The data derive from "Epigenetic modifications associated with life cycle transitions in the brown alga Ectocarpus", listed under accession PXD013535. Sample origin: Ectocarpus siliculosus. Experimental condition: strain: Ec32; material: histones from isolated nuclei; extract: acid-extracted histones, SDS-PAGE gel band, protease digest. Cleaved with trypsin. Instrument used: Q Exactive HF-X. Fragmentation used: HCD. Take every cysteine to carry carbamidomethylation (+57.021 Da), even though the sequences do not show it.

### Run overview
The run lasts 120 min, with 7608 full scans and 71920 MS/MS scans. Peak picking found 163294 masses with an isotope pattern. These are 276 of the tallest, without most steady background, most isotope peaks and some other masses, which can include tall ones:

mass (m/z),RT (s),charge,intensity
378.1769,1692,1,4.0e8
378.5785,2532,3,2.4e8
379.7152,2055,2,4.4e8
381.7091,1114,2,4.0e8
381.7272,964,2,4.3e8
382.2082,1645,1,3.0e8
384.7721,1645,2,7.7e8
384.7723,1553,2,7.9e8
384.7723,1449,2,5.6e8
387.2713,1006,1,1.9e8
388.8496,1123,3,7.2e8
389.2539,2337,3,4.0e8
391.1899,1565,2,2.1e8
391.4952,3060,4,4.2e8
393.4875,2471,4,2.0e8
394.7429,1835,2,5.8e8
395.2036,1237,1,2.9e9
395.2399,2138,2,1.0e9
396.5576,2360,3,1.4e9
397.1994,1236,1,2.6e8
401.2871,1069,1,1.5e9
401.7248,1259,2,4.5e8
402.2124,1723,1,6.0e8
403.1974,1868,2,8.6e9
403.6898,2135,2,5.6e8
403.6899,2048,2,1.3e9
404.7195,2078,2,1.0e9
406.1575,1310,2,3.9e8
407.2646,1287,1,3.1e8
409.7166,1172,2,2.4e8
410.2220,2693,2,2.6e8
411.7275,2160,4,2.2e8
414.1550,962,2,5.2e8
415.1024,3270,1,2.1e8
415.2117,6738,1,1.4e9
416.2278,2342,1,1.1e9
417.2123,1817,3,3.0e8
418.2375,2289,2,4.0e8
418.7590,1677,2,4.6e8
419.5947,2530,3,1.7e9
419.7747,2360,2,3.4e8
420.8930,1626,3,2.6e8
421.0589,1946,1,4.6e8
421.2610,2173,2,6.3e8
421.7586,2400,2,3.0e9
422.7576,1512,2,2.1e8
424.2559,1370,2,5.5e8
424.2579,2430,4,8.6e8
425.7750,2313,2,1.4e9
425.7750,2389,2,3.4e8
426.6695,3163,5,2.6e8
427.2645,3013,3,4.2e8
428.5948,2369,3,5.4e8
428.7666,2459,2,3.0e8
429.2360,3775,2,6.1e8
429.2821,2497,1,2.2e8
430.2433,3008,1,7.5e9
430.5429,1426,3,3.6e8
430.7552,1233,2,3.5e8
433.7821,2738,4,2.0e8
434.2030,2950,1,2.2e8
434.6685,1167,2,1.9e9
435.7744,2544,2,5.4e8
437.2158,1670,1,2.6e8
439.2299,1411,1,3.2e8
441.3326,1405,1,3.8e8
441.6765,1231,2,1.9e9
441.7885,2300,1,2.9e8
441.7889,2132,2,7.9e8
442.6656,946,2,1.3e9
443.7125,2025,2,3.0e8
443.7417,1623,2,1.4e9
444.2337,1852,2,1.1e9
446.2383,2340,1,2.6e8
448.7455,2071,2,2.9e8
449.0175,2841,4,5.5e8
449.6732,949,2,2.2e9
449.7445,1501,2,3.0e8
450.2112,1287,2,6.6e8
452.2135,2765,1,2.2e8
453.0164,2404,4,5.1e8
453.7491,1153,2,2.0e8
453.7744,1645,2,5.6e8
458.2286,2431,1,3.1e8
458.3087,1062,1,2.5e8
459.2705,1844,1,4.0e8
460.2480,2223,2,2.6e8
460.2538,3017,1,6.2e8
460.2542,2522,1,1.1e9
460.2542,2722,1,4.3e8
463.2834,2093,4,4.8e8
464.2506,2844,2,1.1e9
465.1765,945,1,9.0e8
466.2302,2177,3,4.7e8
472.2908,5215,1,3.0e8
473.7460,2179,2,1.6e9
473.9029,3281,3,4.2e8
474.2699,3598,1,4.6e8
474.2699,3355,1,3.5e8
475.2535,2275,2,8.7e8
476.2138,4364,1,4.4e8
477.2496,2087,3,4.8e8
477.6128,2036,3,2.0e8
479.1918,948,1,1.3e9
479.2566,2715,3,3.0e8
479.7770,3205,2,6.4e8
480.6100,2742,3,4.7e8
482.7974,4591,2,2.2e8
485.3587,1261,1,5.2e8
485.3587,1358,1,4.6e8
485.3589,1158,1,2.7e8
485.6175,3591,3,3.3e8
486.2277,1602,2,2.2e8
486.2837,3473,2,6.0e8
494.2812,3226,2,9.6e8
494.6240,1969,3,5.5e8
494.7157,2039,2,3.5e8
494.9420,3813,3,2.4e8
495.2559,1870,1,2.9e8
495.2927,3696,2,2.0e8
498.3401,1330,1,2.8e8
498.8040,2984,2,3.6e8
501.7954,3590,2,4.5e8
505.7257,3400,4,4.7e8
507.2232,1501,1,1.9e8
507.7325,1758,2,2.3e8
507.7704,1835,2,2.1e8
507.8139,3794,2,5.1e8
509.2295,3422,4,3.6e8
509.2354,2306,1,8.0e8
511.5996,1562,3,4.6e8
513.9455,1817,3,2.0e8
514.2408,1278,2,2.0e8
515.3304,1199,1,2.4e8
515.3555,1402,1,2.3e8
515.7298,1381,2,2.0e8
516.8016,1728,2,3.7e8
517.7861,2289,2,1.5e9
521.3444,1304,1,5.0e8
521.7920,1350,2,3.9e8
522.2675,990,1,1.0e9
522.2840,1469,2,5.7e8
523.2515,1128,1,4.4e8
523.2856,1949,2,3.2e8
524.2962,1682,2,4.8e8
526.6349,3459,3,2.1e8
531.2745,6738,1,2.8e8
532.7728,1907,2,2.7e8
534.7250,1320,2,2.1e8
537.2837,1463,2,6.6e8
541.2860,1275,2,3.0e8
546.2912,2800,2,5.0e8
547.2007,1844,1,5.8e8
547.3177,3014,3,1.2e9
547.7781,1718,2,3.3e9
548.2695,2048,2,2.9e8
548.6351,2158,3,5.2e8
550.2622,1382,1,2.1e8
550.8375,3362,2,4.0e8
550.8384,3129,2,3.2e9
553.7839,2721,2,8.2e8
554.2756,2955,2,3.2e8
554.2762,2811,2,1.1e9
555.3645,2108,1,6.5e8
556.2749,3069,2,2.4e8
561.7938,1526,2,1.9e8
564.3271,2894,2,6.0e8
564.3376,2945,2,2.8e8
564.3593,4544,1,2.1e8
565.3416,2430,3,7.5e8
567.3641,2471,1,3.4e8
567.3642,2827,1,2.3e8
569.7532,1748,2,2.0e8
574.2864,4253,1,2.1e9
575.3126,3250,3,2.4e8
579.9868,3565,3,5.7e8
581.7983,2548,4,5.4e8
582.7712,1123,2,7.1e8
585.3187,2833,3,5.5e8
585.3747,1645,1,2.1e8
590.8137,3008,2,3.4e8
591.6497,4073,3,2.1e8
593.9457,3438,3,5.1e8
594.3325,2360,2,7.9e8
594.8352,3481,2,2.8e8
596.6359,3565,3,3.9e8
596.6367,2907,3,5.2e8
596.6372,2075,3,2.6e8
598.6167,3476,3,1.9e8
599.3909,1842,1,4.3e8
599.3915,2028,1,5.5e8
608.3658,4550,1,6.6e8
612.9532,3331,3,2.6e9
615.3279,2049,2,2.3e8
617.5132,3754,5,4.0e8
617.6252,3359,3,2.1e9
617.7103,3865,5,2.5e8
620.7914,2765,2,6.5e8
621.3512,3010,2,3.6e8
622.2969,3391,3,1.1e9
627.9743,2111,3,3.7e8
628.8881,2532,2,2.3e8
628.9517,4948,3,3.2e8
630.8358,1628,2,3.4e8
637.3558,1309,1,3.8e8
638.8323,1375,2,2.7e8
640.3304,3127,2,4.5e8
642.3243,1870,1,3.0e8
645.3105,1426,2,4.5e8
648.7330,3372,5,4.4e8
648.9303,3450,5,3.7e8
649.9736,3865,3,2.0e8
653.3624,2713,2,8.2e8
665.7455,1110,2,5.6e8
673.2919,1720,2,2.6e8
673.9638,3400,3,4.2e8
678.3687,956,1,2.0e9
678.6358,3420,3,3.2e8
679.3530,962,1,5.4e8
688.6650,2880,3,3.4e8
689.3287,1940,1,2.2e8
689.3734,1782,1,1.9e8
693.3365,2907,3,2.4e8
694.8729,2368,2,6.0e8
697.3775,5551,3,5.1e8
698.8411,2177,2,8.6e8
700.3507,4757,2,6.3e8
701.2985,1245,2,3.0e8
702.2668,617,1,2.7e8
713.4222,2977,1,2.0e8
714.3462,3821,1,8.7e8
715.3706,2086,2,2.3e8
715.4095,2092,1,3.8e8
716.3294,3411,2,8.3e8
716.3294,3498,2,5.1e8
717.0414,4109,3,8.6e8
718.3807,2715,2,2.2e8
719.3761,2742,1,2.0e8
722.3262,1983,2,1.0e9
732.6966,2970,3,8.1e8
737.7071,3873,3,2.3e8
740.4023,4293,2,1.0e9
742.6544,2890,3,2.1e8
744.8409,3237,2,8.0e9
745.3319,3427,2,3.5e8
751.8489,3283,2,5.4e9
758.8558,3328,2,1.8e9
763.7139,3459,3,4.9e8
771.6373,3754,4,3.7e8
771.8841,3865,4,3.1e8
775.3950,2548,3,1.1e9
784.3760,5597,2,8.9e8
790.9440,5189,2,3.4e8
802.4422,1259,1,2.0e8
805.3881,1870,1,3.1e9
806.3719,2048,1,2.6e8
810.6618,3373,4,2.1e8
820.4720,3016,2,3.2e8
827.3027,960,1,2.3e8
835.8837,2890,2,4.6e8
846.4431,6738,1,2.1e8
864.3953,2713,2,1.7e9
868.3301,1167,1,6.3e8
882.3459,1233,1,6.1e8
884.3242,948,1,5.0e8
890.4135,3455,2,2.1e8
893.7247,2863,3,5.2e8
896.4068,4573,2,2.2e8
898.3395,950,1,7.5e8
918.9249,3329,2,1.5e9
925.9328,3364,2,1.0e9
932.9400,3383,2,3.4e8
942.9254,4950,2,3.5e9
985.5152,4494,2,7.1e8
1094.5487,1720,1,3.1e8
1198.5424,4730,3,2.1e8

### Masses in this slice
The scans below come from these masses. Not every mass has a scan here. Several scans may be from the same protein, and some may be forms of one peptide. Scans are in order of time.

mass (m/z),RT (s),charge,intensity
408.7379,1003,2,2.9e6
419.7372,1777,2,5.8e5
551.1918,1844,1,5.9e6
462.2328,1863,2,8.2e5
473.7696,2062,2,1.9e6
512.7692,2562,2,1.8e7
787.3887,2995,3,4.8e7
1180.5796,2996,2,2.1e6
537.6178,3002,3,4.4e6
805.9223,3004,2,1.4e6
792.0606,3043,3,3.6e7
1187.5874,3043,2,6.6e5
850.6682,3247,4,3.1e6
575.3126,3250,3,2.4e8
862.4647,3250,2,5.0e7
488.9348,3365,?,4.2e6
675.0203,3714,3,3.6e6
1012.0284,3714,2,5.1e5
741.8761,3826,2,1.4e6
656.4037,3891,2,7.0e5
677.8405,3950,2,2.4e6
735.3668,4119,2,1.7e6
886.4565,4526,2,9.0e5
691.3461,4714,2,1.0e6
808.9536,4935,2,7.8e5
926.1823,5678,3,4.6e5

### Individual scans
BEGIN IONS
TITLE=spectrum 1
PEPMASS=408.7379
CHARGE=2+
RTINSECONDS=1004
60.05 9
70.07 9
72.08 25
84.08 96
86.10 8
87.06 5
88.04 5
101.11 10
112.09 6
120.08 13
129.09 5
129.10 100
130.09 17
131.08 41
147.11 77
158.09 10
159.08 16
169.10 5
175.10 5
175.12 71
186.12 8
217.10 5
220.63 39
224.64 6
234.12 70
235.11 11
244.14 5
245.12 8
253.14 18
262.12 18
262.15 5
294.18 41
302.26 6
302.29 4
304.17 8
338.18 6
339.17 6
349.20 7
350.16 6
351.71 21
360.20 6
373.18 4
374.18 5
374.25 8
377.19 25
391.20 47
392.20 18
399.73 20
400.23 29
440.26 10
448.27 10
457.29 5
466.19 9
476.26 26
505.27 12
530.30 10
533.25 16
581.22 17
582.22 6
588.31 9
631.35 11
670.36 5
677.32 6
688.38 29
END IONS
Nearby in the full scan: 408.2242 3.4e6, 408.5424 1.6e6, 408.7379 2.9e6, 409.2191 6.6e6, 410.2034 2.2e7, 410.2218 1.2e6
Likeliest peptide: KGTGLANR [very high, 98%]
Protein: Manganese stabilising protein (PsbO, D8LG03)
Fragment ions: 84.08 immonium K-NH3 | 175.12 y1 | 688.38 y7 | 400.23 parent-NH3^2+ | 399.73 parent-H2O^2+ | 631.35 y6 | 158.09 y1-NH3 | 530.30 y5 | 101.11 a1 | 186.12 b2 | 86.10 immonium L/I | 360.20 y3 | 112.09 immonium R-NH3 | 670.36 y7-H2O | 457.29 b5 | 87.06 immonium N | 169.10 b2-NH3

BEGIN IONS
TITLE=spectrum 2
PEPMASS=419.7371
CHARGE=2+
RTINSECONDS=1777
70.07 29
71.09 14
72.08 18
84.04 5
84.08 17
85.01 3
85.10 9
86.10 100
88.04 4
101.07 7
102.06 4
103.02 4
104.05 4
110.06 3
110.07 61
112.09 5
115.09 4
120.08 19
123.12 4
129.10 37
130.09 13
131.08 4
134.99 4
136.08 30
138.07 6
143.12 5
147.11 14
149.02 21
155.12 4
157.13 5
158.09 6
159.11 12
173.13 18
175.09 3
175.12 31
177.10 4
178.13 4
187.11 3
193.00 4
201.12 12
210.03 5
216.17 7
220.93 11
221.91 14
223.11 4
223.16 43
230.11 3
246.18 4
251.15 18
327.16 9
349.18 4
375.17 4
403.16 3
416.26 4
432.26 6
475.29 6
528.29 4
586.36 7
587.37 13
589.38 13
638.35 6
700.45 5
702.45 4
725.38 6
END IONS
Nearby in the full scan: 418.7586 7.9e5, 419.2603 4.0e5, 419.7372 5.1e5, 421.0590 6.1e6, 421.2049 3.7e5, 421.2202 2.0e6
Likeliest peptide: LSYTQVK [moderate, 75%]
Protein: Manganese stabilising protein (PsbO, D8LG03), if the peptide is right
Fragment ions: 86.10 immonium L/I | 129.10 y1-H2O | 136.08 immonium Y | 72.08 immonium V | 173.13 a2 | 84.08 immonium K-NH3 | 147.11 y1 | 130.09 y1-NH3 | 201.12 b2 | 101.07 immonium Q | 475.29 y4 | 638.35 y5 | 725.38 y6 | 84.04 immonium Q-NH3 | 246.18 y2

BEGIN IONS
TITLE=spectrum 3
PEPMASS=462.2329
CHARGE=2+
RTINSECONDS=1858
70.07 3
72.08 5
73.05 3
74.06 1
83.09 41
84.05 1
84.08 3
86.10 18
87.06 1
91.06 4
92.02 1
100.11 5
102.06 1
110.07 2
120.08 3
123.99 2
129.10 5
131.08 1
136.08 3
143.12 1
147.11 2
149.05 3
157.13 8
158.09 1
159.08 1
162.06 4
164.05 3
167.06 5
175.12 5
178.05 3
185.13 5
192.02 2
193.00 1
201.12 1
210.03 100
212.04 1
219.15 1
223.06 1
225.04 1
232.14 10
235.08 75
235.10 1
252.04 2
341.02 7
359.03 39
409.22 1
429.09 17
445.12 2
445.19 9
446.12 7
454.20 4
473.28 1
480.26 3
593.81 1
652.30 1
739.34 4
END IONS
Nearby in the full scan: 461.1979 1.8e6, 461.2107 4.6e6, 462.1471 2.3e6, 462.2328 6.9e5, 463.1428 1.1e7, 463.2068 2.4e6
Likeliest peptide: LASGDAFSR [high, 90%]
Protein: Hypoxanthine phosphoribosyltransferase (Esi_0002_0301, D7FQD8)
Fragment ions: 86.10 immonium L/I | 157.13 a2 | 175.12 y1 | 185.13 b2 | 739.34 y7 | 480.26 y4 | 120.08 immonium F | 652.30 y6 | 158.09 y1-NH3 | 409.22 y3

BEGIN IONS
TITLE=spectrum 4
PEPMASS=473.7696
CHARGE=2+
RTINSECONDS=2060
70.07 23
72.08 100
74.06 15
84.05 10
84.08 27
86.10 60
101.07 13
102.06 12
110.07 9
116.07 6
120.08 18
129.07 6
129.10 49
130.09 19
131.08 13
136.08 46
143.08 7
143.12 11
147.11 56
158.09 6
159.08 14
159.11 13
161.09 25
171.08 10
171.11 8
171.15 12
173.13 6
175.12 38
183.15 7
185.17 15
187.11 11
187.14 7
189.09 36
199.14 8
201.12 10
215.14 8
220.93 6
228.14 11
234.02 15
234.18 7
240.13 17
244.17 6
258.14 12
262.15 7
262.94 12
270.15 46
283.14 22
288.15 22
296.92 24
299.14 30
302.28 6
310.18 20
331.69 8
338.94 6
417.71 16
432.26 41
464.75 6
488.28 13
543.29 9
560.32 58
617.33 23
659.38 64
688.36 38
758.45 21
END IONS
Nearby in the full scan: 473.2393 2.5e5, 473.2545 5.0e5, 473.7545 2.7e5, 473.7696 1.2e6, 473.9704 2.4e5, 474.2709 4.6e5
Likeliest peptide: TSVVQGLSR [very high, 99%]
Protein: Zeaxanthin epoxidase, chloroplast (ZEP, D7G5I9)
Fragment ions: 72.08 immonium V | 659.38 y6 | 86.10 immonium L/I | 560.32 y5 | 270.15 b3-H2O | 432.26 y4 | 175.12 y1 | 189.09 b2 | 161.09 a2 | 288.15 b3 | 758.45 y7 | 74.06 a1 | 159.11 int(SV-CO) | 101.07 immonium Q | 171.15 int(VV-CO) | 143.12 int(GL-CO) | 228.14 int(VQ) | 187.11 int(SV) | 201.12 int(LS) | 171.08 b2-H2O | 84.05 immonium Q-NH3 | 543.29 y5-NH3 | 171.11 int(GL) | 199.14 int(VV) | 262.15 y2 | 158.09 y1-NH3 | 173.13 int(LS-CO)
Probably co-isolated: ASVAEAIER, charge 2, m/z 473.25; its peaks: 159.08 b2 | 258.14 b3 | 488.28 y4 | 617.33 y5 | 688.36 y6

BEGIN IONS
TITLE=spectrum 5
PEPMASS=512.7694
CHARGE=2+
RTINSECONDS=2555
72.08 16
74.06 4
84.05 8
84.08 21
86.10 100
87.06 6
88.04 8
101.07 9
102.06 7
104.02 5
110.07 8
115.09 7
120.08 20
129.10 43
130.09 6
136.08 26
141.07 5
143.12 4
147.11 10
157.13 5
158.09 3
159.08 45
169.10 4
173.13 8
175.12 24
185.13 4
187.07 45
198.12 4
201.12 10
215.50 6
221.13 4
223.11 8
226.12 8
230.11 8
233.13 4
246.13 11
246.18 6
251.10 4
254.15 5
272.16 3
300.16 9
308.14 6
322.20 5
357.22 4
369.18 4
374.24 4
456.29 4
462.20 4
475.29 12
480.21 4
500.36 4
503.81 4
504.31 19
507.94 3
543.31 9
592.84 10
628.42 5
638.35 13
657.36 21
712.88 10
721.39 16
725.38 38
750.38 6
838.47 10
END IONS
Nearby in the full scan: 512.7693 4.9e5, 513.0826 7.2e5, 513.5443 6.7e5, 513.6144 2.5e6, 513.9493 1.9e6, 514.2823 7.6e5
Likeliest peptide: DALSYTQVK [very high, 99%]
Protein: Manganese stabilising protein (PsbO, D8LG03)
Fragment ions: 86.10 immonium L/I | 159.08 a2 | 187.07 b2 | 129.10 y1-H2O | 725.38 y6 | 136.08 immonium Y | 84.08 immonium K-NH3 | 72.08 immonium V | 638.35 y5 | 475.29 y4 | 147.11 y1 | 201.12 int(LS) | 838.47 y7 | 101.07 immonium Q | 300.16 b3 | 223.11 int(SY-CO) | 88.04 a1 | 84.05 immonium Q-NH3 | 230.11 int(TQ) | 173.13 int(LS-CO) | 130.09 y1-NH3 | 246.18 y2 | 157.13 int(AL-CO) | 185.13 int(AL) | 369.18 b4-H2O | 251.10 int(SY) | 374.24 y3 | 357.22 y3-NH3 | 74.06 immonium T | 480.21 int(SYTQ) | 272.16 a3

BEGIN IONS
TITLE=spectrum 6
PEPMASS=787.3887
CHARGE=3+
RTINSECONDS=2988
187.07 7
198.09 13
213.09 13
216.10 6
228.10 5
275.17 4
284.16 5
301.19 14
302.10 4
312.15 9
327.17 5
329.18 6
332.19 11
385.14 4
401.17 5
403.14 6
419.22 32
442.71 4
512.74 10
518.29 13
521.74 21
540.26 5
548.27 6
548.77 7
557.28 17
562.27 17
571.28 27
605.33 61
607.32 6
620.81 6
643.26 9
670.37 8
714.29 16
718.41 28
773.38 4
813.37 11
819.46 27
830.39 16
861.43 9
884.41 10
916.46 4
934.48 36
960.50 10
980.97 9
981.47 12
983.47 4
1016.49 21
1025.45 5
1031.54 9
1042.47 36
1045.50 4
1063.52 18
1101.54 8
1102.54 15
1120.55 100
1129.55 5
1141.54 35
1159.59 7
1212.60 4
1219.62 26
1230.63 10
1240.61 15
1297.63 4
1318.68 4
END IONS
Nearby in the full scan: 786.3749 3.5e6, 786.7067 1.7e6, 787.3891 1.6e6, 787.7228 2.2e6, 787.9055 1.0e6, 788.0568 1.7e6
Likeliest peptide: GTGLANRCPDVVGEDTISVSGGAK [very high, 99%]
Protein: Manganese stabilising protein (PsbO, D8LG03)
Fragment ions: 1120.55 y12 | 605.33 y7 | 934.48 y10 | 1042.47 b10 | 1141.54 b11 | 419.22 y5 | 718.41 y8 | 819.46 y9 | 571.28 b11^2+ | 1219.62 y13 | 1016.49 y20^2+ | 521.74 b10^2+ | 1063.52 y11 | 562.27 b11-H2O^2+ | 830.39 b8 | 1240.61 b12 | 1102.54 y12-H2O | 301.19 a4 | 213.09 int(PD) | 518.29 y6 | 198.09 b3-H2O | 981.47 y19^2+ 13C | 813.37 b8-NH3 | 332.19 y4 | 512.74 b10-H2O^2+ | 312.15 int(PDV) | 980.97 y19^2+ | 670.37 b7 | 1101.54 y22^2+ | 187.07 int(GE) | 329.18 b4 | 216.10 b3 | 620.81 b12^2+ | 403.14 int(GEDT) | 1025.45 b10-NH3 | 401.17 int(VGED) | 1297.63 b13 | 275.17 y3 | 302.10 int(GED) | 1318.68 y14

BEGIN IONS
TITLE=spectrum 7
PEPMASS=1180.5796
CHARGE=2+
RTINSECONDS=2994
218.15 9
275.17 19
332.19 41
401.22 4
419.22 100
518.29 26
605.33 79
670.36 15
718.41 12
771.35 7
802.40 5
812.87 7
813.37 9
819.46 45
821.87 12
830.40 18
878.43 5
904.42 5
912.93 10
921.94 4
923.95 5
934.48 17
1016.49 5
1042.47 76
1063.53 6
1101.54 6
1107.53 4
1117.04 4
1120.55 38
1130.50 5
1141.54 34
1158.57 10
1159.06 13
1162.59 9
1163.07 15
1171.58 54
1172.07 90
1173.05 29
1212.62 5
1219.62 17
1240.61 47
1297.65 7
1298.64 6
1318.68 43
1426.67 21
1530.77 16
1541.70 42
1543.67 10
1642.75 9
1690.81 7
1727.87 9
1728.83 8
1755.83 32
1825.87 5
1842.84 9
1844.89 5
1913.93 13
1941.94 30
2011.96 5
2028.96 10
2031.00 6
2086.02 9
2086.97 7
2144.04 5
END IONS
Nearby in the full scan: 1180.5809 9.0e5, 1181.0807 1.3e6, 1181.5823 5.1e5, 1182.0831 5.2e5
The same neutral mass as scan 6, in a different charge state and at about the same time. The peaks in common include that scan's y9, y10, y11, y12, y13, y14, y20^2+ and y22^2+.
Likeliest peptide: GTGLANRCPDVVGEDTISVSGGAK [very high, 99%]
Protein: Manganese stabilising protein (PsbO, D8LG03)
Fragment ions: 419.22 y5 | 1172.07 parent-NH3^2+ | 605.33 y7 | 1042.47 b10 | 1171.58 parent-H2O^2+ | 1240.61 b12 | 819.46 y9 | 1318.68 y14 | 1541.70 b15 | 332.19 y4 | 1120.55 y12 | 1141.54 b11 | 1755.83 b17 | 1941.94 b19 | 518.29 y6 | 1426.67 b14 | 275.17 y3 | 830.40 b8 | 934.48 y10 | 1219.62 y13 | 1530.77 y16 | 670.36 b7 | 821.87 b16^2+ | 718.41 y8 | 912.93 b18-H2O^2+ | 2028.96 b20 | 1642.75 b16 | 813.37 b8-NH3 | 2086.02 b21 | 218.15 y2 | 1690.81 y17 | 771.35 b15^2+ | 812.87 b16-H2O^2+ | 1297.65 b13 | 1101.54 y22^2+ | 1063.53 y11 | 1212.62 a12 | 1016.49 y20^2+ | 923.95 y18^2+ | 2011.96 b20-NH3 | 878.43 b17^2+ | 802.40 a8 | 401.22 y5-H2O | 921.94 b18^2+ | 1107.53 b23^2+

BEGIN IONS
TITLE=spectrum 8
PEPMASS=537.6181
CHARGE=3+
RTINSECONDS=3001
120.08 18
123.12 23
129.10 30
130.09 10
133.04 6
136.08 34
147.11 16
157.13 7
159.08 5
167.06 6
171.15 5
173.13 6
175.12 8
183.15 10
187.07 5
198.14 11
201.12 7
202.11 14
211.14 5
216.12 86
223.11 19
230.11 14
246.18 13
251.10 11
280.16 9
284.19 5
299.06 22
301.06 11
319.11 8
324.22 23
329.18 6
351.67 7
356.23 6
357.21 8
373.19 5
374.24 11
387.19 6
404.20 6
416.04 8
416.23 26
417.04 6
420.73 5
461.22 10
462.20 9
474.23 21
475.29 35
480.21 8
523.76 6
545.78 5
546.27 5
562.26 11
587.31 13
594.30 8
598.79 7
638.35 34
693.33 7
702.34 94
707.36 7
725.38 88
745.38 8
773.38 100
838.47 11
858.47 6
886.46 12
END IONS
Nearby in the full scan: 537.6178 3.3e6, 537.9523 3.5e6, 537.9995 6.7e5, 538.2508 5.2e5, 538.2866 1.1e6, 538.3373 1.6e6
Relative to scan 5, this peptide measures about 586.31 Da heavier. Shared peaks include scan 5's y1, y2, y3, y4, y5, y6 and y7. Shifted by that mass: that scan's b2 to 773.38 (b7 here), b3 to 886.46 (b8 here).
Likeliest peptide: TRDTLDALSYTQVK [very high, 99%]
Protein: Manganese stabilising protein (PsbO, D8LG03)
Fragment ions: 773.38 b7 | 702.34 b6 | 725.38 y6 | 475.29 y4 | 136.08 immonium Y | 638.35 y5 | 129.10 y1-H2O | 474.23 b4 | 223.11 int(SY-CO) | 147.11 y1 | 230.11 int(TQ) | 587.31 b5 | 246.18 y2 | 886.46 b8 | 374.24 y3 | 251.10 int(SY) | 838.47 y7 | 130.09 y1-NH3 | 745.38 a7 | 480.21 int(SYTQ) | 357.21 y3-NH3 | 201.12 int(LS) | 351.67 b6^2+ | 387.19 b7^2+ | 858.47 a8 | 356.23 y3-H2O | 329.18 int(TQV) | 173.13 int(LS-CO) | 187.07 int(DA) | 159.08 int(DA-CO)

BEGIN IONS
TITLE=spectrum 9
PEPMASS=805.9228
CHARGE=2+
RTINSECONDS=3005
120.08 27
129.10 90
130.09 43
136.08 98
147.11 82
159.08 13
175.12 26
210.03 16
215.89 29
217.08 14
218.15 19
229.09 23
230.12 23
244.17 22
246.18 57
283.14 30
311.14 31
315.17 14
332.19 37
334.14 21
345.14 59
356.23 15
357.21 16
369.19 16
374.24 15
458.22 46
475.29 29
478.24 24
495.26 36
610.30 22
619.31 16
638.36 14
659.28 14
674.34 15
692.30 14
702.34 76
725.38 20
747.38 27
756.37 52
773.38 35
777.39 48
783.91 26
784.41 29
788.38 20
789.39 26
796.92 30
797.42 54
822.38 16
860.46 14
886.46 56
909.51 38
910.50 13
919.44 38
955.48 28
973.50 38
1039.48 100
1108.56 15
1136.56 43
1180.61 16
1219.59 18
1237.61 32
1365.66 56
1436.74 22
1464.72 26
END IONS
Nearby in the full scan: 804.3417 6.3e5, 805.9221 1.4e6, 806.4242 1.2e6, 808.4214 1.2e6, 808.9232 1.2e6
The same neutral mass as scan 8, at another charge and at about the same time. The peaks in common include that scan's b7, b8, y1, y2, y3, y4, y5 and y6.
Likeliest peptide: TRDTLDALSYTQVK [very high, 99%]
Protein: Manganese stabilising protein (PsbO, D8LG03)
Fragment ions: 136.08 immonium Y | 129.10 y1-H2O | 147.11 y1 | 702.34 b6 | 246.18 y2 | 886.46 b8 | 1365.66 b12 | 797.42 parent-NH3^2+ | 1136.56 b10 | 130.09 y1-NH3 | 909.51 y8 | 973.50 b9 | 773.38 b7 | 1237.61 b11 | 796.92 parent-H2O^2+ | 475.29 y4 | 955.48 b9-H2O | 1464.72 b13 | 478.24 b9-H2O^2+ | 230.12 int(TQ) | 1436.74 a13 | 610.30 b11-H2O^2+ | 725.38 y6 | 1219.59 b11-H2O | 357.21 y3-NH3 | 619.31 b11^2+ | 374.24 y3 | 674.34 b12-H2O^2+ | 356.23 y3-H2O | 1108.56 a10 | 638.36 y5 | 217.08 int(DT)

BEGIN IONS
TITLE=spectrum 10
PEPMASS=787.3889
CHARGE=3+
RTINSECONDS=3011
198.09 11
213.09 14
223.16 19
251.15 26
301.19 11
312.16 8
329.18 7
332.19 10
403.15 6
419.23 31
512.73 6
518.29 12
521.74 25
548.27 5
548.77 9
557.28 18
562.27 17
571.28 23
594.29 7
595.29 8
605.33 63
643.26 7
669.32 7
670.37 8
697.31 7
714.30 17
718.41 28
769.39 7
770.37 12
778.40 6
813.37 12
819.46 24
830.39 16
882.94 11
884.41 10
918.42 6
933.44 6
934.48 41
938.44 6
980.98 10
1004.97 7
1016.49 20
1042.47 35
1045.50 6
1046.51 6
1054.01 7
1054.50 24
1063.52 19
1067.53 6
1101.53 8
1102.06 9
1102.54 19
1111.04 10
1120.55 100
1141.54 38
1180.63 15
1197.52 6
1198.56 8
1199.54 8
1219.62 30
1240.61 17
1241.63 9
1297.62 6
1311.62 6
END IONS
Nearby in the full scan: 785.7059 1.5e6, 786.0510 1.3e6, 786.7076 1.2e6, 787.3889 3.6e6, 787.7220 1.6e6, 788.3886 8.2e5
The same neutral mass as scan 7, at another charge and at about the same time. Recurring here: that scan's y8, y9, y10, y11, y12, y13, y20^2+ and y22^2+.
Likeliest peptide: GTGLANRCPDVVGEDTISVSGGAK [very high, 99%]
Protein: Manganese stabilising protein (PsbO, D8LG03)
Fragment ions: 1120.55 y12 | 605.33 y7 | 934.48 y10 | 1141.54 b11 | 1042.47 b10 | 419.23 y5 | 1219.62 y13 | 718.41 y8 | 521.74 b10^2+ | 819.46 y9 | 571.28 b11^2+ | 1016.49 y20^2+ | 1102.54 y12-H2O | 1063.52 y11 | 562.27 b11-H2O^2+ | 1240.61 b12 | 830.39 b8 | 213.09 int(PD) | 518.29 y6 | 813.37 b8-NH3 | 198.09 b3-H2O | 301.19 a4 | 332.19 y4 | 980.98 y19^2+ | 312.16 int(PDV) | 1101.53 y22^2+ | 670.37 b7 | 329.18 b4 | 1297.62 b13 | 1046.51 y11-NH3 | 512.73 b10-H2O^2+ | 403.15 int(GEDT)

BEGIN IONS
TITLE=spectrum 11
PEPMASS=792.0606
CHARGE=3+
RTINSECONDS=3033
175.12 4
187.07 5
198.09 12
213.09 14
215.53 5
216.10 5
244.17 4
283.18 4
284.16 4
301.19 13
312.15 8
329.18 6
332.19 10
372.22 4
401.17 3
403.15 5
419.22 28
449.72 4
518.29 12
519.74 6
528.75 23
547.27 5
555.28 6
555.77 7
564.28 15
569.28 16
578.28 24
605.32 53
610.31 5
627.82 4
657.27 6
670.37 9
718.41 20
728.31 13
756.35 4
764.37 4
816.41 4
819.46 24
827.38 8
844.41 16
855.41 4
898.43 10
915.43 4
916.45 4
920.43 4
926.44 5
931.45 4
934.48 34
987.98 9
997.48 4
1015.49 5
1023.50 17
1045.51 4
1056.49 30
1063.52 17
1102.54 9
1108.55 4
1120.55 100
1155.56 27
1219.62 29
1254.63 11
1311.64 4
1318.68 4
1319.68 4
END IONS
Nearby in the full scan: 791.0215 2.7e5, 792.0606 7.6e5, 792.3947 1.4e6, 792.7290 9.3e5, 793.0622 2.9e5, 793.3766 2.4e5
Relative to scan 10, the neutral mass is about 14.02 Da heavier. Shared peaks include that scan's y6, y7, y8, y9, y10, y11, y12 and y13. Moved by the same mass, divided by the ion's charge: that scan's b8 to 844.41, b10 to 1056.49, b10^2+ to 528.75, b11 to 1155.56, b11^2+ to 578.28.
Likeliest peptide: GTGLANR(me)CPDVVGEDTISVSGGAK [very high, 99%]
Protein: Manganese stabilising protein (PsbO, D8LG03)
Fragment ions: 1120.55 y12 | 605.32 y7 | 934.48 y10 | 1056.49 b10 | 1219.62 y13 | 419.22 y5 | 1155.56 b11 | 819.46 y9 | 578.28 b11^2+ | 528.75 b10^2+ | 718.41 y8 | 1023.50 y20^2+ | 1063.52 y11 | 844.41 b8 | 569.28 b11-H2O^2+ | 213.09 int(PD) | 301.19 a4 | 198.09 b3-H2O | 518.29 y6 | 1254.63 b12 | 332.19 y4 | 987.98 y19^2+ | 1102.54 y12-H2O | 312.15 int(PDV) | 827.38 b8-NH3 | 329.18 b4 | 519.74 b10-H2O^2+ | 187.07 int(GE) | 216.10 b3 | 610.31 y13^2+ | 403.15 int(GEDT) | 1108.55 y22^2+ | 627.82 b12^2+ | 1319.68 y14 13C | 816.41 a8 | 1318.68 y14 | 1311.64 b13 | 1045.51 y11-H2O | 920.43 b18-NH3^2+ | 401.17 int(VGED)

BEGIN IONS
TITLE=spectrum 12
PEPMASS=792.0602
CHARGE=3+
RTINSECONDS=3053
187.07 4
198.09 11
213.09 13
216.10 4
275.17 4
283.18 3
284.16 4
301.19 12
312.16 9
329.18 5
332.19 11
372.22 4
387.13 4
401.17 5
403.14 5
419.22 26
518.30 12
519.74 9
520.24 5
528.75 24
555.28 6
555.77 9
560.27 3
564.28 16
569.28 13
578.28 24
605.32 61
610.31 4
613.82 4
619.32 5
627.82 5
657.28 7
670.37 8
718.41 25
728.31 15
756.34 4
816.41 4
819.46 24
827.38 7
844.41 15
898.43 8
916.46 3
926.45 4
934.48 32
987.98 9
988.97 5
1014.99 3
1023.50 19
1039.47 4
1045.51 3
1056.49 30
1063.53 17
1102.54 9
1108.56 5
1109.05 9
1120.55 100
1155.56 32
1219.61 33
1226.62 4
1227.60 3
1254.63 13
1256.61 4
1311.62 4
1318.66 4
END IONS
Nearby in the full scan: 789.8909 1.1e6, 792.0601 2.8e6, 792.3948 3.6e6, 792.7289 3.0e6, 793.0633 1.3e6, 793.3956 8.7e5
The same precursor as scan 11 and at about the same time. Recurring here: scan 11's y10, y11, y12, y13, y13^2+, y19^2+, y20^2+ and y22^2+.
Likeliest peptide: GTGLANR(me)CPDVVGEDTISVSGGAK [very high, 99%]
Protein: Manganese stabilising protein (PsbO, D8LG03)
Fragment ions: 1120.55 y12 | 605.32 y7 | 1219.61 y13 | 934.48 y10 | 1155.56 b11 | 1056.49 b10 | 419.22 y5 | 718.41 y8 | 819.46 y9 | 528.75 b10^2+ | 578.28 b11^2+ | 1023.50 y20^2+ | 1063.53 y11 | 844.41 b8 | 213.09 int(PD) | 569.28 b11-H2O^2+ | 1254.63 b12 | 518.30 y6 | 301.19 a4 | 332.19 y4 | 198.09 b3-H2O | 519.74 b10-H2O^2+ | 987.98 y19^2+ | 1109.05 y22^2+ 13C | 1102.54 y12-H2O | 312.16 int(PDV) | 827.38 b8-NH3 | 1108.56 y22^2+ | 329.18 b4 | 401.17 int(VGED) | 520.24 b10-NH3^2+ | 627.82 b12^2+ | 403.14 int(GEDT) | 1039.47 b10-NH3 | 187.07 int(GE) | 610.31 y13^2+ | 216.10 b3 | 816.41 a8 | 275.17 y3 | 1014.99 y20-NH3^2+ | 1045.51 y11-H2O

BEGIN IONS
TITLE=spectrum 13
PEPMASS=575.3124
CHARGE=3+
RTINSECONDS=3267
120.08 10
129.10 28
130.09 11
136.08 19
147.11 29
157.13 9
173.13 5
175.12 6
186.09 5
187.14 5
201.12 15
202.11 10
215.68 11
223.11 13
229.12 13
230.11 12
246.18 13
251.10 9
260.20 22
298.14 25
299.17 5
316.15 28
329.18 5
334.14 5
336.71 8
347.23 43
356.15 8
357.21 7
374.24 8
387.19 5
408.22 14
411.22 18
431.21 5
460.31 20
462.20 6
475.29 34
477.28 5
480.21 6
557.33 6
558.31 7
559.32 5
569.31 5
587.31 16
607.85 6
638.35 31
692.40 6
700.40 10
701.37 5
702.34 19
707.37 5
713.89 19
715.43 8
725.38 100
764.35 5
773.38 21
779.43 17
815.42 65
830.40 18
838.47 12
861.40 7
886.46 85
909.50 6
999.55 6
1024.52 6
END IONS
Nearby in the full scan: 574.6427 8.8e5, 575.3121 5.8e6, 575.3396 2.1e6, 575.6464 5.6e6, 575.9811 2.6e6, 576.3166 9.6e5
Against scan 8, this peptide measures about 113.08 Da heavier. Shared peaks include scan 8's y1, y2, y3, y4, y5, y6 and y7. Moved by the same mass, divided by the ion's charge: that scan's b4 to 587.31 (b5 here), b5 to 700.40 (b6 here), b6 to 815.42 (b7 here), b6^2+ to 408.22 (b7^2+ here), b7 to 886.46 (b8 here).
Likeliest peptide: ITRDTLDALSYTQVK [very high, 99%]
Protein: Manganese stabilising protein (PsbO, D8LG03)
Fragment ions: 725.38 y6 | 886.46 b8 | 815.42 b7 | 475.29 y4 | 638.35 y5 | 147.11 y1 | 129.10 y1-H2O | 136.08 immonium Y | 411.22 y7-NH3^2+ | 587.31 b5 | 201.12 int(LS) | 408.22 b7^2+ | 223.11 int(SY-CO) | 229.12 int(LD) | 246.18 y2 | 838.47 y7 | 230.11 int(TQ) | 130.09 y1-NH3 | 700.40 b6 | 251.10 int(SY) | 374.24 y3 | 357.21 y3-NH3 | 909.50 y8 | 999.55 b9 | 480.21 int(SYTQ) | 1024.52 y9 | 173.13 int(LS-CO) | 707.37 y6-H2O | 559.32 a5 | 187.14 a2 | 329.18 int(TQV) | 569.31 y10^2+

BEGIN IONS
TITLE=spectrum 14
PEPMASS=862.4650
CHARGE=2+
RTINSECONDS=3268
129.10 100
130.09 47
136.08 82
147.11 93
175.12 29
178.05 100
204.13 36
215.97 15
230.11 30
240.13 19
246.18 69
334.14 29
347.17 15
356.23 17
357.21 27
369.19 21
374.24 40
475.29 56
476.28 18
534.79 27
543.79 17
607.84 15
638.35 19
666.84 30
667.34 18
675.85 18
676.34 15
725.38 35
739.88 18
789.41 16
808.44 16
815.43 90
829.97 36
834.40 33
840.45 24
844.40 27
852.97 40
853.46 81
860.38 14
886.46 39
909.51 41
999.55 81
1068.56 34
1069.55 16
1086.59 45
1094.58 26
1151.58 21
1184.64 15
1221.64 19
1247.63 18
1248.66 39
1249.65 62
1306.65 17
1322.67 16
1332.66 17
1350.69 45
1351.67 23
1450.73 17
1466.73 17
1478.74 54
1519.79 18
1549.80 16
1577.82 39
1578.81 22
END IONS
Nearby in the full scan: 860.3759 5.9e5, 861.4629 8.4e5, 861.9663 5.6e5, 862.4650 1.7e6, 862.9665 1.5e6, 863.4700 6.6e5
The same neutral mass as scan 13, at another charge and at about the same time. The peaks in common include that scan's b9, y1, y2, y3, y4, y5, y6 and y8.
Likeliest peptide: ITRDTLDALSYTQVK [very high, 99%]
Protein: Manganese stabilising protein (PsbO, D8LG03)
Fragment ions: 129.10 y1-H2O | 147.11 y1 | 815.43 b7 | 136.08 immonium Y | 999.55 b9 | 853.46 parent-H2O^2+ | 246.18 y2 | 1249.65 b11 | 475.29 y4 | 1478.74 b13 | 130.09 y1-NH3 | 1350.69 b12 | 1086.59 b10 | 909.51 y8 | 374.24 y3 | 1577.82 b14 | 886.46 b8 | 725.38 y6 | 1068.56 b10-H2O | 666.84 b12-H2O^2+ | 230.11 int(TQ) | 357.21 y3-NH3 | 534.79 b10-H2O^2+ | 1221.64 y11-NH3 | 638.35 y5 | 667.34 b12-NH3^2+ | 675.85 b12^2+ | 739.88 b13^2+ | 356.23 y3-H2O | 543.79 b10^2+ | 1332.66 b12-H2O | 789.41 b14^2+ | 1069.55 b10-NH3

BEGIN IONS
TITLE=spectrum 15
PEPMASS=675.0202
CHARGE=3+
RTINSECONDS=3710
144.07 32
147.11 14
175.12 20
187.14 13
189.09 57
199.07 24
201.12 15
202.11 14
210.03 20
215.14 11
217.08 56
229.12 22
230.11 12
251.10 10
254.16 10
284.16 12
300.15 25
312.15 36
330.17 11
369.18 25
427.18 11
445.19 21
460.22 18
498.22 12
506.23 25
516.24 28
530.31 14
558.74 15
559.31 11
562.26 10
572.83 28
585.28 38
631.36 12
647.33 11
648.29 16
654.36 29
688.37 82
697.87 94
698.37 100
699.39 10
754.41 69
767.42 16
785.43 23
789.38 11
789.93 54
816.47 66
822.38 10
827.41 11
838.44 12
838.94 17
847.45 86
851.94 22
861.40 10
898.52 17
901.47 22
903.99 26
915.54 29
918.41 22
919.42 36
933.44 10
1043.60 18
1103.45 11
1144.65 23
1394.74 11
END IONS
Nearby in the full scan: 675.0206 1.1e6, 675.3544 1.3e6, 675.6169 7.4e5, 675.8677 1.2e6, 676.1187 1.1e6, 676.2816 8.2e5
Against scan 1, the neutral mass is about 1206.58 Da heavier. Recurring here: scan 1's y1, y5, y6 and y7.
Likeliest peptide: DTLDALSYTQVKGTGLANR [very high, 99%]
Protein: Manganese stabilising protein (PsbO, D8LG03)
Fragment ions: 698.37 y13^2+ 13C | 697.87 y13^2+ | 847.45 y16^2+ | 688.37 y7 | 754.41 y14^2+ | 816.47 y8 | 189.09 a2 | 217.08 b2 | 789.93 y15^2+ | 312.15 b3-H2O | 915.54 y9 | 654.36 y12^2+ | 572.83 y11^2+ | 903.99 y17^2+ | 300.15 int(LDA) | 199.07 b2-H2O | 1144.65 y11 | 229.12 int(LD) | 445.19 b4 | 175.12 y1 | 1043.60 y10 | 898.52 y9-NH3 | 838.94 y16-NH3^2+ | 201.12 int(LS) | 530.31 y5 | 187.14 int(TL-CO) | 838.44 y16-H2O^2+ | 230.11 int(TQ) | 498.22 b5-H2O | 631.36 y6 | 1394.74 y13 | 215.14 int(TL) | 330.17 b3 | 427.18 b4-H2O | 251.10 int(SY) | 861.40 b8-H2O

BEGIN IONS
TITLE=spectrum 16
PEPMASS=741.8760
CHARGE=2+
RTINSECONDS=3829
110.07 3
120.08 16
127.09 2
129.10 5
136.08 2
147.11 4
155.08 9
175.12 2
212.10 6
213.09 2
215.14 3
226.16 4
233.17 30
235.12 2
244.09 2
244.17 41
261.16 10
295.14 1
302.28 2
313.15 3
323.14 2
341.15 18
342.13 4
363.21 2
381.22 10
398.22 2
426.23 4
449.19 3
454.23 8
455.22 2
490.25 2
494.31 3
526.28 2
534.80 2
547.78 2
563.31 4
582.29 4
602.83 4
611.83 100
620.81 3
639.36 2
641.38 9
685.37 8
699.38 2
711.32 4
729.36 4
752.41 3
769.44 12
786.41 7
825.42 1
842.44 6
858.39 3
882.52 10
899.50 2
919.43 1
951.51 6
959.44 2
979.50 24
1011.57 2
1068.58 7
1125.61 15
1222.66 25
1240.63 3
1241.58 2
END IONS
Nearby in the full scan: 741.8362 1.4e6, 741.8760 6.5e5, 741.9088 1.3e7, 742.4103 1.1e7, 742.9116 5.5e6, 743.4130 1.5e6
Likeliest peptide: ELPDEISAENPLR [high, 85%]
Protein: Zeaxanthin epoxidase, chloroplast (ZEP, D7G5I9)
Fragment ions: 786.41 y7 | 620.81 y11^2+ | 215.14 a2 | 1240.63 y11 | 175.12 y1 | 899.50 y8 | 455.22 b4 | 699.38 y6
Probably co-isolated: IFPGGEIQFLHPK, charge 2, m/z 741.91; its peaks: 147.11 y1 | 244.17 y2 | 261.16 b2 | 381.22 y3 | 494.31 y4 | 641.38 y5 | 769.44 y6 | 842.44 b8 | 882.52 y7 | 1011.57 y8 | 1068.58 y9 | 1125.61 y10 | 1222.66 y11

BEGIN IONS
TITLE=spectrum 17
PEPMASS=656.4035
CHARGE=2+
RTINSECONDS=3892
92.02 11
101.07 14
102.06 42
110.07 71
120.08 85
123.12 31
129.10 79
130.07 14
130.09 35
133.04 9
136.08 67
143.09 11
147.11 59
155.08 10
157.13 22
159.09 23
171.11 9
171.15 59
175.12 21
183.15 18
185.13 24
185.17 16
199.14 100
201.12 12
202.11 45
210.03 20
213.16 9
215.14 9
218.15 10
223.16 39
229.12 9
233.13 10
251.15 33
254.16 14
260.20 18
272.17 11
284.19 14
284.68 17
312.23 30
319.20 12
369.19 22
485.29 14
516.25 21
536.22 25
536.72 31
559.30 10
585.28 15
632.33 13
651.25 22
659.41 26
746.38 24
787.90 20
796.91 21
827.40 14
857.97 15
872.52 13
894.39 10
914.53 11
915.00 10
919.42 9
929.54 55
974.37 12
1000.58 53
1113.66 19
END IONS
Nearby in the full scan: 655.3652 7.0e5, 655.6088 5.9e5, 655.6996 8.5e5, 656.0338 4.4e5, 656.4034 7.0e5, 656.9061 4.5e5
Likeliest peptide: VVIAGGGVGGLLTAK [very high, 99%]
Protein: Zeaxanthin epoxidase, chloroplast (ZEP, D7G5I9)
Fragment ions: 199.14 b2 | 129.10 y1-H2O | 171.15 a2 | 147.11 y1 | 929.54 y11 | 1000.58 y12 | 130.09 y1-NH3 | 312.23 b3 | 659.41 y7 | 1113.66 y13 | 872.52 y10 | 201.12 y2-NH3 | 319.20 y3 | 218.15 y2

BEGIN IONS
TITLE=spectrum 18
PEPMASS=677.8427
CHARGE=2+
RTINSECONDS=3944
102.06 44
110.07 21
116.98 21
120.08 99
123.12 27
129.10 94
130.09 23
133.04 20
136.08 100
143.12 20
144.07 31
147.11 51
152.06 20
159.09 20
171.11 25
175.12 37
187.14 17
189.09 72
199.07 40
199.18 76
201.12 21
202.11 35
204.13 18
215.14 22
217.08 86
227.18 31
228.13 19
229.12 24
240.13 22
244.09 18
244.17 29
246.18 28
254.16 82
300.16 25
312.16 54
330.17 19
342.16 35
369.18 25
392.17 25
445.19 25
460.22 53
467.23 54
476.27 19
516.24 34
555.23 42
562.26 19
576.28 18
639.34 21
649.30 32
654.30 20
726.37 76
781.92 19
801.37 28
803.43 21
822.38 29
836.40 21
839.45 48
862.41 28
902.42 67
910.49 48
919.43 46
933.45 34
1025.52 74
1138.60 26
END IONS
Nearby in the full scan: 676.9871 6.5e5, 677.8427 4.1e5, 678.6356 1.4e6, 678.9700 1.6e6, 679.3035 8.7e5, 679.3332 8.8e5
Relative to scan 15, this peptide measures about 668.37 Da lighter. The peaks in common include that scan's b2, b3 and b4. Shifted by that mass: that scan's y11 to 476.27 (y4 here), y13 to 726.37 (y6 here).
Likeliest peptide: DTLDALSYTQ(deam)VK [very high, 98%]
Protein: Manganese stabilising protein (PsbO, D8LG03)
Fragment ions: 136.08 immonium Y | 129.10 y1-H2O | 217.08 b2 | 726.37 y6 | 1025.52 y9 | 189.09 a2 | 312.16 b3-H2O | 147.11 y1 | 839.45 y7 | 910.49 y8 | 199.07 b2-H2O | 246.18 y2 | 1138.60 y10 | 300.16 int(LDA) | 445.19 b4 | 130.09 y1-NH3 | 639.34 y5 | 330.17 b3 | 476.27 y4

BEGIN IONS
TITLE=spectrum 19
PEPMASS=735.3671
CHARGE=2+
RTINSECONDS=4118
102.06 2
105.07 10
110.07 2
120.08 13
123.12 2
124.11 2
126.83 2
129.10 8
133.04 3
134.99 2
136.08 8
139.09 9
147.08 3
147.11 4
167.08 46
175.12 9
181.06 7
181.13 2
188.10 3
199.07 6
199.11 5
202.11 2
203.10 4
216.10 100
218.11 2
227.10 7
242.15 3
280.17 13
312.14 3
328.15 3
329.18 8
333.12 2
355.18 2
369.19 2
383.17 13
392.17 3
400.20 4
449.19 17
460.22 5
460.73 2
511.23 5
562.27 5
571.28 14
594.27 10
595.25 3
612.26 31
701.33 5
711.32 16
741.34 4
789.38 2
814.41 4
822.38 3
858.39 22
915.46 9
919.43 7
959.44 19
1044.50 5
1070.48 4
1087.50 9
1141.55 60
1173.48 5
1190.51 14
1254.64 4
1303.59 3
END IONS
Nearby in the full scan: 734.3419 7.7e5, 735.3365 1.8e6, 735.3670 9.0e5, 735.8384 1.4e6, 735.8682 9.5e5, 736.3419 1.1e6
Likeliest peptide: SQIPETLESFYR [very high, 99%]
Protein: Zeaxanthin epoxidase, chloroplast (ZEP, D7G5I9)
Fragment ions: 216.10 b2 | 1141.55 y9 | 571.28 y9^2+ | 120.08 immonium F | 915.46 y7 | 175.12 y1 | 329.18 b3 | 136.08 immonium Y | 227.10 int(PE) | 199.07 b2-NH3 | 562.27 y9-H2O^2+ | 1044.50 y8 | 199.11 int(PE-CO) | 701.33 y5 | 1254.64 y10 | 814.41 y6 | 328.15 int(PET) | 188.10 a2 | 242.15 int(QI) | 102.06 immonium E

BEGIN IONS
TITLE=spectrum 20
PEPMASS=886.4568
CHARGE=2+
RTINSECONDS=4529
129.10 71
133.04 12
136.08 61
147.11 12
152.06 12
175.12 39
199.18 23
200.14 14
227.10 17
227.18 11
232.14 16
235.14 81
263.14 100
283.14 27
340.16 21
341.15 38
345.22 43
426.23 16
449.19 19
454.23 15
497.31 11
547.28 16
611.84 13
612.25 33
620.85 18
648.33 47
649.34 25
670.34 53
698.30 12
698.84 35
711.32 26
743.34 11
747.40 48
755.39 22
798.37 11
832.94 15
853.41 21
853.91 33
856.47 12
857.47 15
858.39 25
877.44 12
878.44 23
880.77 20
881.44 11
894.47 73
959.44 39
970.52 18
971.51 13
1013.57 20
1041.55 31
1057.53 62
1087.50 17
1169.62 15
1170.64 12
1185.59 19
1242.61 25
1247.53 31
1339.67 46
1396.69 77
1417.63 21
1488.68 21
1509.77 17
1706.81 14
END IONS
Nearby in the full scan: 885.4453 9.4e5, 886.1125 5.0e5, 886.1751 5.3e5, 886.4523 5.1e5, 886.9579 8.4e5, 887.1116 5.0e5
Likeliest peptide: VYIGPGQYFVTSDIGR [very high, 99%]
Protein: Zeaxanthin epoxidase, chloroplast (ZEP, D7G5I9)
Fragment ions: 263.14 b2 | 235.14 a2 | 1396.69 y13 | 894.47 y8 | 1057.53 y9 | 136.08 immonium Y | 670.34 y12^2+ | 747.40 y7 | 648.33 y6 | 1339.67 y12 | 345.22 y3 | 175.12 y1 | 698.84 y13^2+ | 283.14 int(PGQ) | 1242.61 y11 | 878.44 b8 | 755.39 y14^2+ | 340.16 int(GPGQ) | 1185.59 y10 | 1509.77 y14 | 547.28 y5 | 232.14 y2 | 877.44 parent-H2O^2+

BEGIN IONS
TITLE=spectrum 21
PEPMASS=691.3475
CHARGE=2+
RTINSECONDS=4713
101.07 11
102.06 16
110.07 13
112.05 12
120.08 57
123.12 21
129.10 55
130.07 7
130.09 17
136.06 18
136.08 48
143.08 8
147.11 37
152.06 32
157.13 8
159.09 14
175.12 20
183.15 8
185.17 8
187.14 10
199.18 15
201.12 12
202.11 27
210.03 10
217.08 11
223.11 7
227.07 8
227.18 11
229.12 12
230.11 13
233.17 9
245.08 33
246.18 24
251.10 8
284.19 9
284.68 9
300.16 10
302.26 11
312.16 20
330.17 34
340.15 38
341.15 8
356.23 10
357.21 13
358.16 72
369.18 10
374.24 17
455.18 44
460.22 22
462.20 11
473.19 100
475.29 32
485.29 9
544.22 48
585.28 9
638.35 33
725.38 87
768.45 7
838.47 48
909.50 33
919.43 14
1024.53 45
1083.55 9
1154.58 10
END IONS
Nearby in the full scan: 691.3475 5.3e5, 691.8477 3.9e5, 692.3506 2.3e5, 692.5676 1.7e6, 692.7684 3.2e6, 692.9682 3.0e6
Relative to scan 9, this peptide measures about 229.15 Da lighter. Shared peaks include scan 9's y1, y2, y3, y4, y5, y6 and y8. Shifted by that mass: scan 9's b6 to 473.19 (b4 here), b7 to 544.22 (b5 here).
Likeliest peptide: (fo)-DTLDALSYTQVK [high, 90%]
Protein: Manganese stabilising protein (PsbO, D8LG03)
Fragment ions: 473.19 b4 | 725.38 y6 | 358.16 b3 | 129.10 y1-H2O | 136.08 immonium Y | 838.47 y7 | 544.22 b5 | 1024.53 y9 | 455.18 b4-H2O | 340.15 b3-H2O | 147.11 y1 | 330.17 a3 | 909.50 y8 | 638.35 y5 | 245.08 b2 | 475.29 y4 | 246.18 y2 | 130.09 y1-NH3 | 374.24 y3 | 230.11 int(TQ) | 357.21 y3-NH3 | 229.12 int(LD) | 201.12 int(LS) | 217.08 a2 | 101.07 immonium Q | 300.16 int(LDA) | 356.23 y3-H2O | 227.07 b2-H2O | 251.10 int(SY) | 223.11 int(SY-CO)

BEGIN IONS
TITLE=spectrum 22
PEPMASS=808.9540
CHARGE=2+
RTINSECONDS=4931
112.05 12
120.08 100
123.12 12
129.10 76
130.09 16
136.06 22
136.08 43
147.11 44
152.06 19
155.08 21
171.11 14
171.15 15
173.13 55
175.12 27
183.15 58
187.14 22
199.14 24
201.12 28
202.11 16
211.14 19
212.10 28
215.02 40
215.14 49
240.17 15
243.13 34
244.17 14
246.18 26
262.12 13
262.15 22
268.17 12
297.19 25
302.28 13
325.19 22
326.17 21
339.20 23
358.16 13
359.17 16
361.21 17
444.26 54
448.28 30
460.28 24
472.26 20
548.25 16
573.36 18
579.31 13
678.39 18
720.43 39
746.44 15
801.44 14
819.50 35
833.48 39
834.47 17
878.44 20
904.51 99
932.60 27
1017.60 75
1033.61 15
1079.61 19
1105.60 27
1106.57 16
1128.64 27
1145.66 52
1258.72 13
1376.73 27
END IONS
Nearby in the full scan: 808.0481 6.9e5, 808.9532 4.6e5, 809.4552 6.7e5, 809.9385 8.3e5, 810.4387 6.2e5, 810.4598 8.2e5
Likeliest peptide: FGGPIQLASNALSTIK [very high, 99%]
Protein: Zeaxanthin epoxidase, chloroplast (ZEP, D7G5I9)
Fragment ions: 120.08 immonium F | 904.51 y9 | 129.10 y1-H2O | 1017.60 y10 | 444.26 a5 | 1145.66 y11 | 147.11 y1 | 833.48 y8 | 448.28 y4 | 212.10 int(GGP) | 1128.64 y11-NH3 | 339.20 int(PIQ) | 325.19 int(GGPI) | 472.26 b5 | 678.39 y13^2+ | 130.09 y1-NH3 | 359.17 b4 | 746.44 y7 | 262.12 b3 | 268.17 int(GPI)

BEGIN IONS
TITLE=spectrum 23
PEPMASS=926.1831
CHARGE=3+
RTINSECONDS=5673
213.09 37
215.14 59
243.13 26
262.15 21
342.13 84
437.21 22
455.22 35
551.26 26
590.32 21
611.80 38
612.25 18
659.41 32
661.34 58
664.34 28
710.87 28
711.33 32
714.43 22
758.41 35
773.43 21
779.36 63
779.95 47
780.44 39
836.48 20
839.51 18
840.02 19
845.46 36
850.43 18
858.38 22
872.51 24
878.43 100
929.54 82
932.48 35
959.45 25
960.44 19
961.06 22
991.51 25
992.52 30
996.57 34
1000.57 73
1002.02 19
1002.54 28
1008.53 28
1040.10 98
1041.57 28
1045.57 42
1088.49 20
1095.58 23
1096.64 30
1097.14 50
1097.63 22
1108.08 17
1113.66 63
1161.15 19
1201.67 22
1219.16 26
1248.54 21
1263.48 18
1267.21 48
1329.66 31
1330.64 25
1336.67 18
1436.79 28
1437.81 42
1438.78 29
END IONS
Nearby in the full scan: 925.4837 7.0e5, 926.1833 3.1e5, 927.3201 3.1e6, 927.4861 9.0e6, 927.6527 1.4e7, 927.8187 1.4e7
Likeliest peptide: ELPDEISAENPLRVVIAGGGVGGLLTAK via the M+1 peak [high, 90%]
Protein: Zeaxanthin epoxidase, chloroplast (ZEP, D7G5I9)
Fragment ions: 1040.10 y22^2+ | 342.13 int(PDE) | 929.54 y11 | 1000.57 y12 | 1113.66 y13 | 215.14 a2 | 1097.14 y23^2+ 13C | 1267.21 y26^2+ | 455.22 b4 | 996.57 y21^2+ | 659.41 y7 | 1096.64 y23^2+ | 243.13 b2 | 872.51 y10 | 437.21 b4-H2O | 961.06 y20^2+ | 1161.15 y24^2+ | 839.51 y18^2+

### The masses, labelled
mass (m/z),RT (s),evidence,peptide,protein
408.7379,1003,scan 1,KGTGLANR,PsbO
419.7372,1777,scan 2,LSYTQVK (uncertain),"PsbO, if the peptide is right"
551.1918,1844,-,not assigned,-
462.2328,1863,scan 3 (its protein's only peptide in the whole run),LASGDAFSR,Hypoxanthine phosphoribosyltransferase (D7FQD8) (rests on one peptide)
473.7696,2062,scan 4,TSVVQGLSR,ZEP
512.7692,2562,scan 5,DALSYTQVK,PsbO
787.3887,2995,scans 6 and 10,GTGLANRCPDVVGEDTISVSGGAK,PsbO
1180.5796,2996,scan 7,GTGLANRCPDVVGEDTISVSGGAK,PsbO
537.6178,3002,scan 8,TRDTLDALSYTQVK,PsbO
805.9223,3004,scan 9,TRDTLDALSYTQVK,PsbO
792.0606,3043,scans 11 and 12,GTGLANR(me)CPDVVGEDTISVSGGAK,PsbO
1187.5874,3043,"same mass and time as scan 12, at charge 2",GTGLANR(me)CPDVVGEDTISVSGGAK,PsbO
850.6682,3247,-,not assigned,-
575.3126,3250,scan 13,ITRDTLDALSYTQVK,PsbO
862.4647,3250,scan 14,ITRDTLDALSYTQVK,PsbO
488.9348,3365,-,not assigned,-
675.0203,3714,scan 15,DTLDALSYTQVKGTGLANR,PsbO
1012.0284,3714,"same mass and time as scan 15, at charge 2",DTLDALSYTQVKGTGLANR,PsbO
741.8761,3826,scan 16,ELPDEISAENPLR,ZEP
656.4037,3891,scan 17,VVIAGGGVGGLLTAK,ZEP
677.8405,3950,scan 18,DTLDALSYTQ(deam)VK,PsbO
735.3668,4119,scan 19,SQIPETLESFYR,ZEP
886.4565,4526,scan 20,VYIGPGQYFVTSDIGR,ZEP
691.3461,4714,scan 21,(fo)-DTLDALSYTQVK,PsbO
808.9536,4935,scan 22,FGGPIQLASNALSTIK,ZEP
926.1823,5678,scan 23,ELPDEISAENPLRVVIAGGGVGGLLTAK via the M+1 peak,ZEP

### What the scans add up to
- Scans 1, 5, 6, 7, 8, 9, 10, 11, 12, 13, 14, 15, 18 and 21: 7 peptides of Manganese stabilising protein (PsbO, D8LG03). These scans cover residues 78-116 of its 325 residues. Scan 2 may belong here too.
- Scans 4, 16, 17, 19, 20, 22 and 23: 7 peptides of Zeaxanthin epoxidase, chloroplast (ZEP, D7G5I9). These scans cover residues 95-122, 143-158, 313-328, 436-447 and 453-461 of its 566 residues.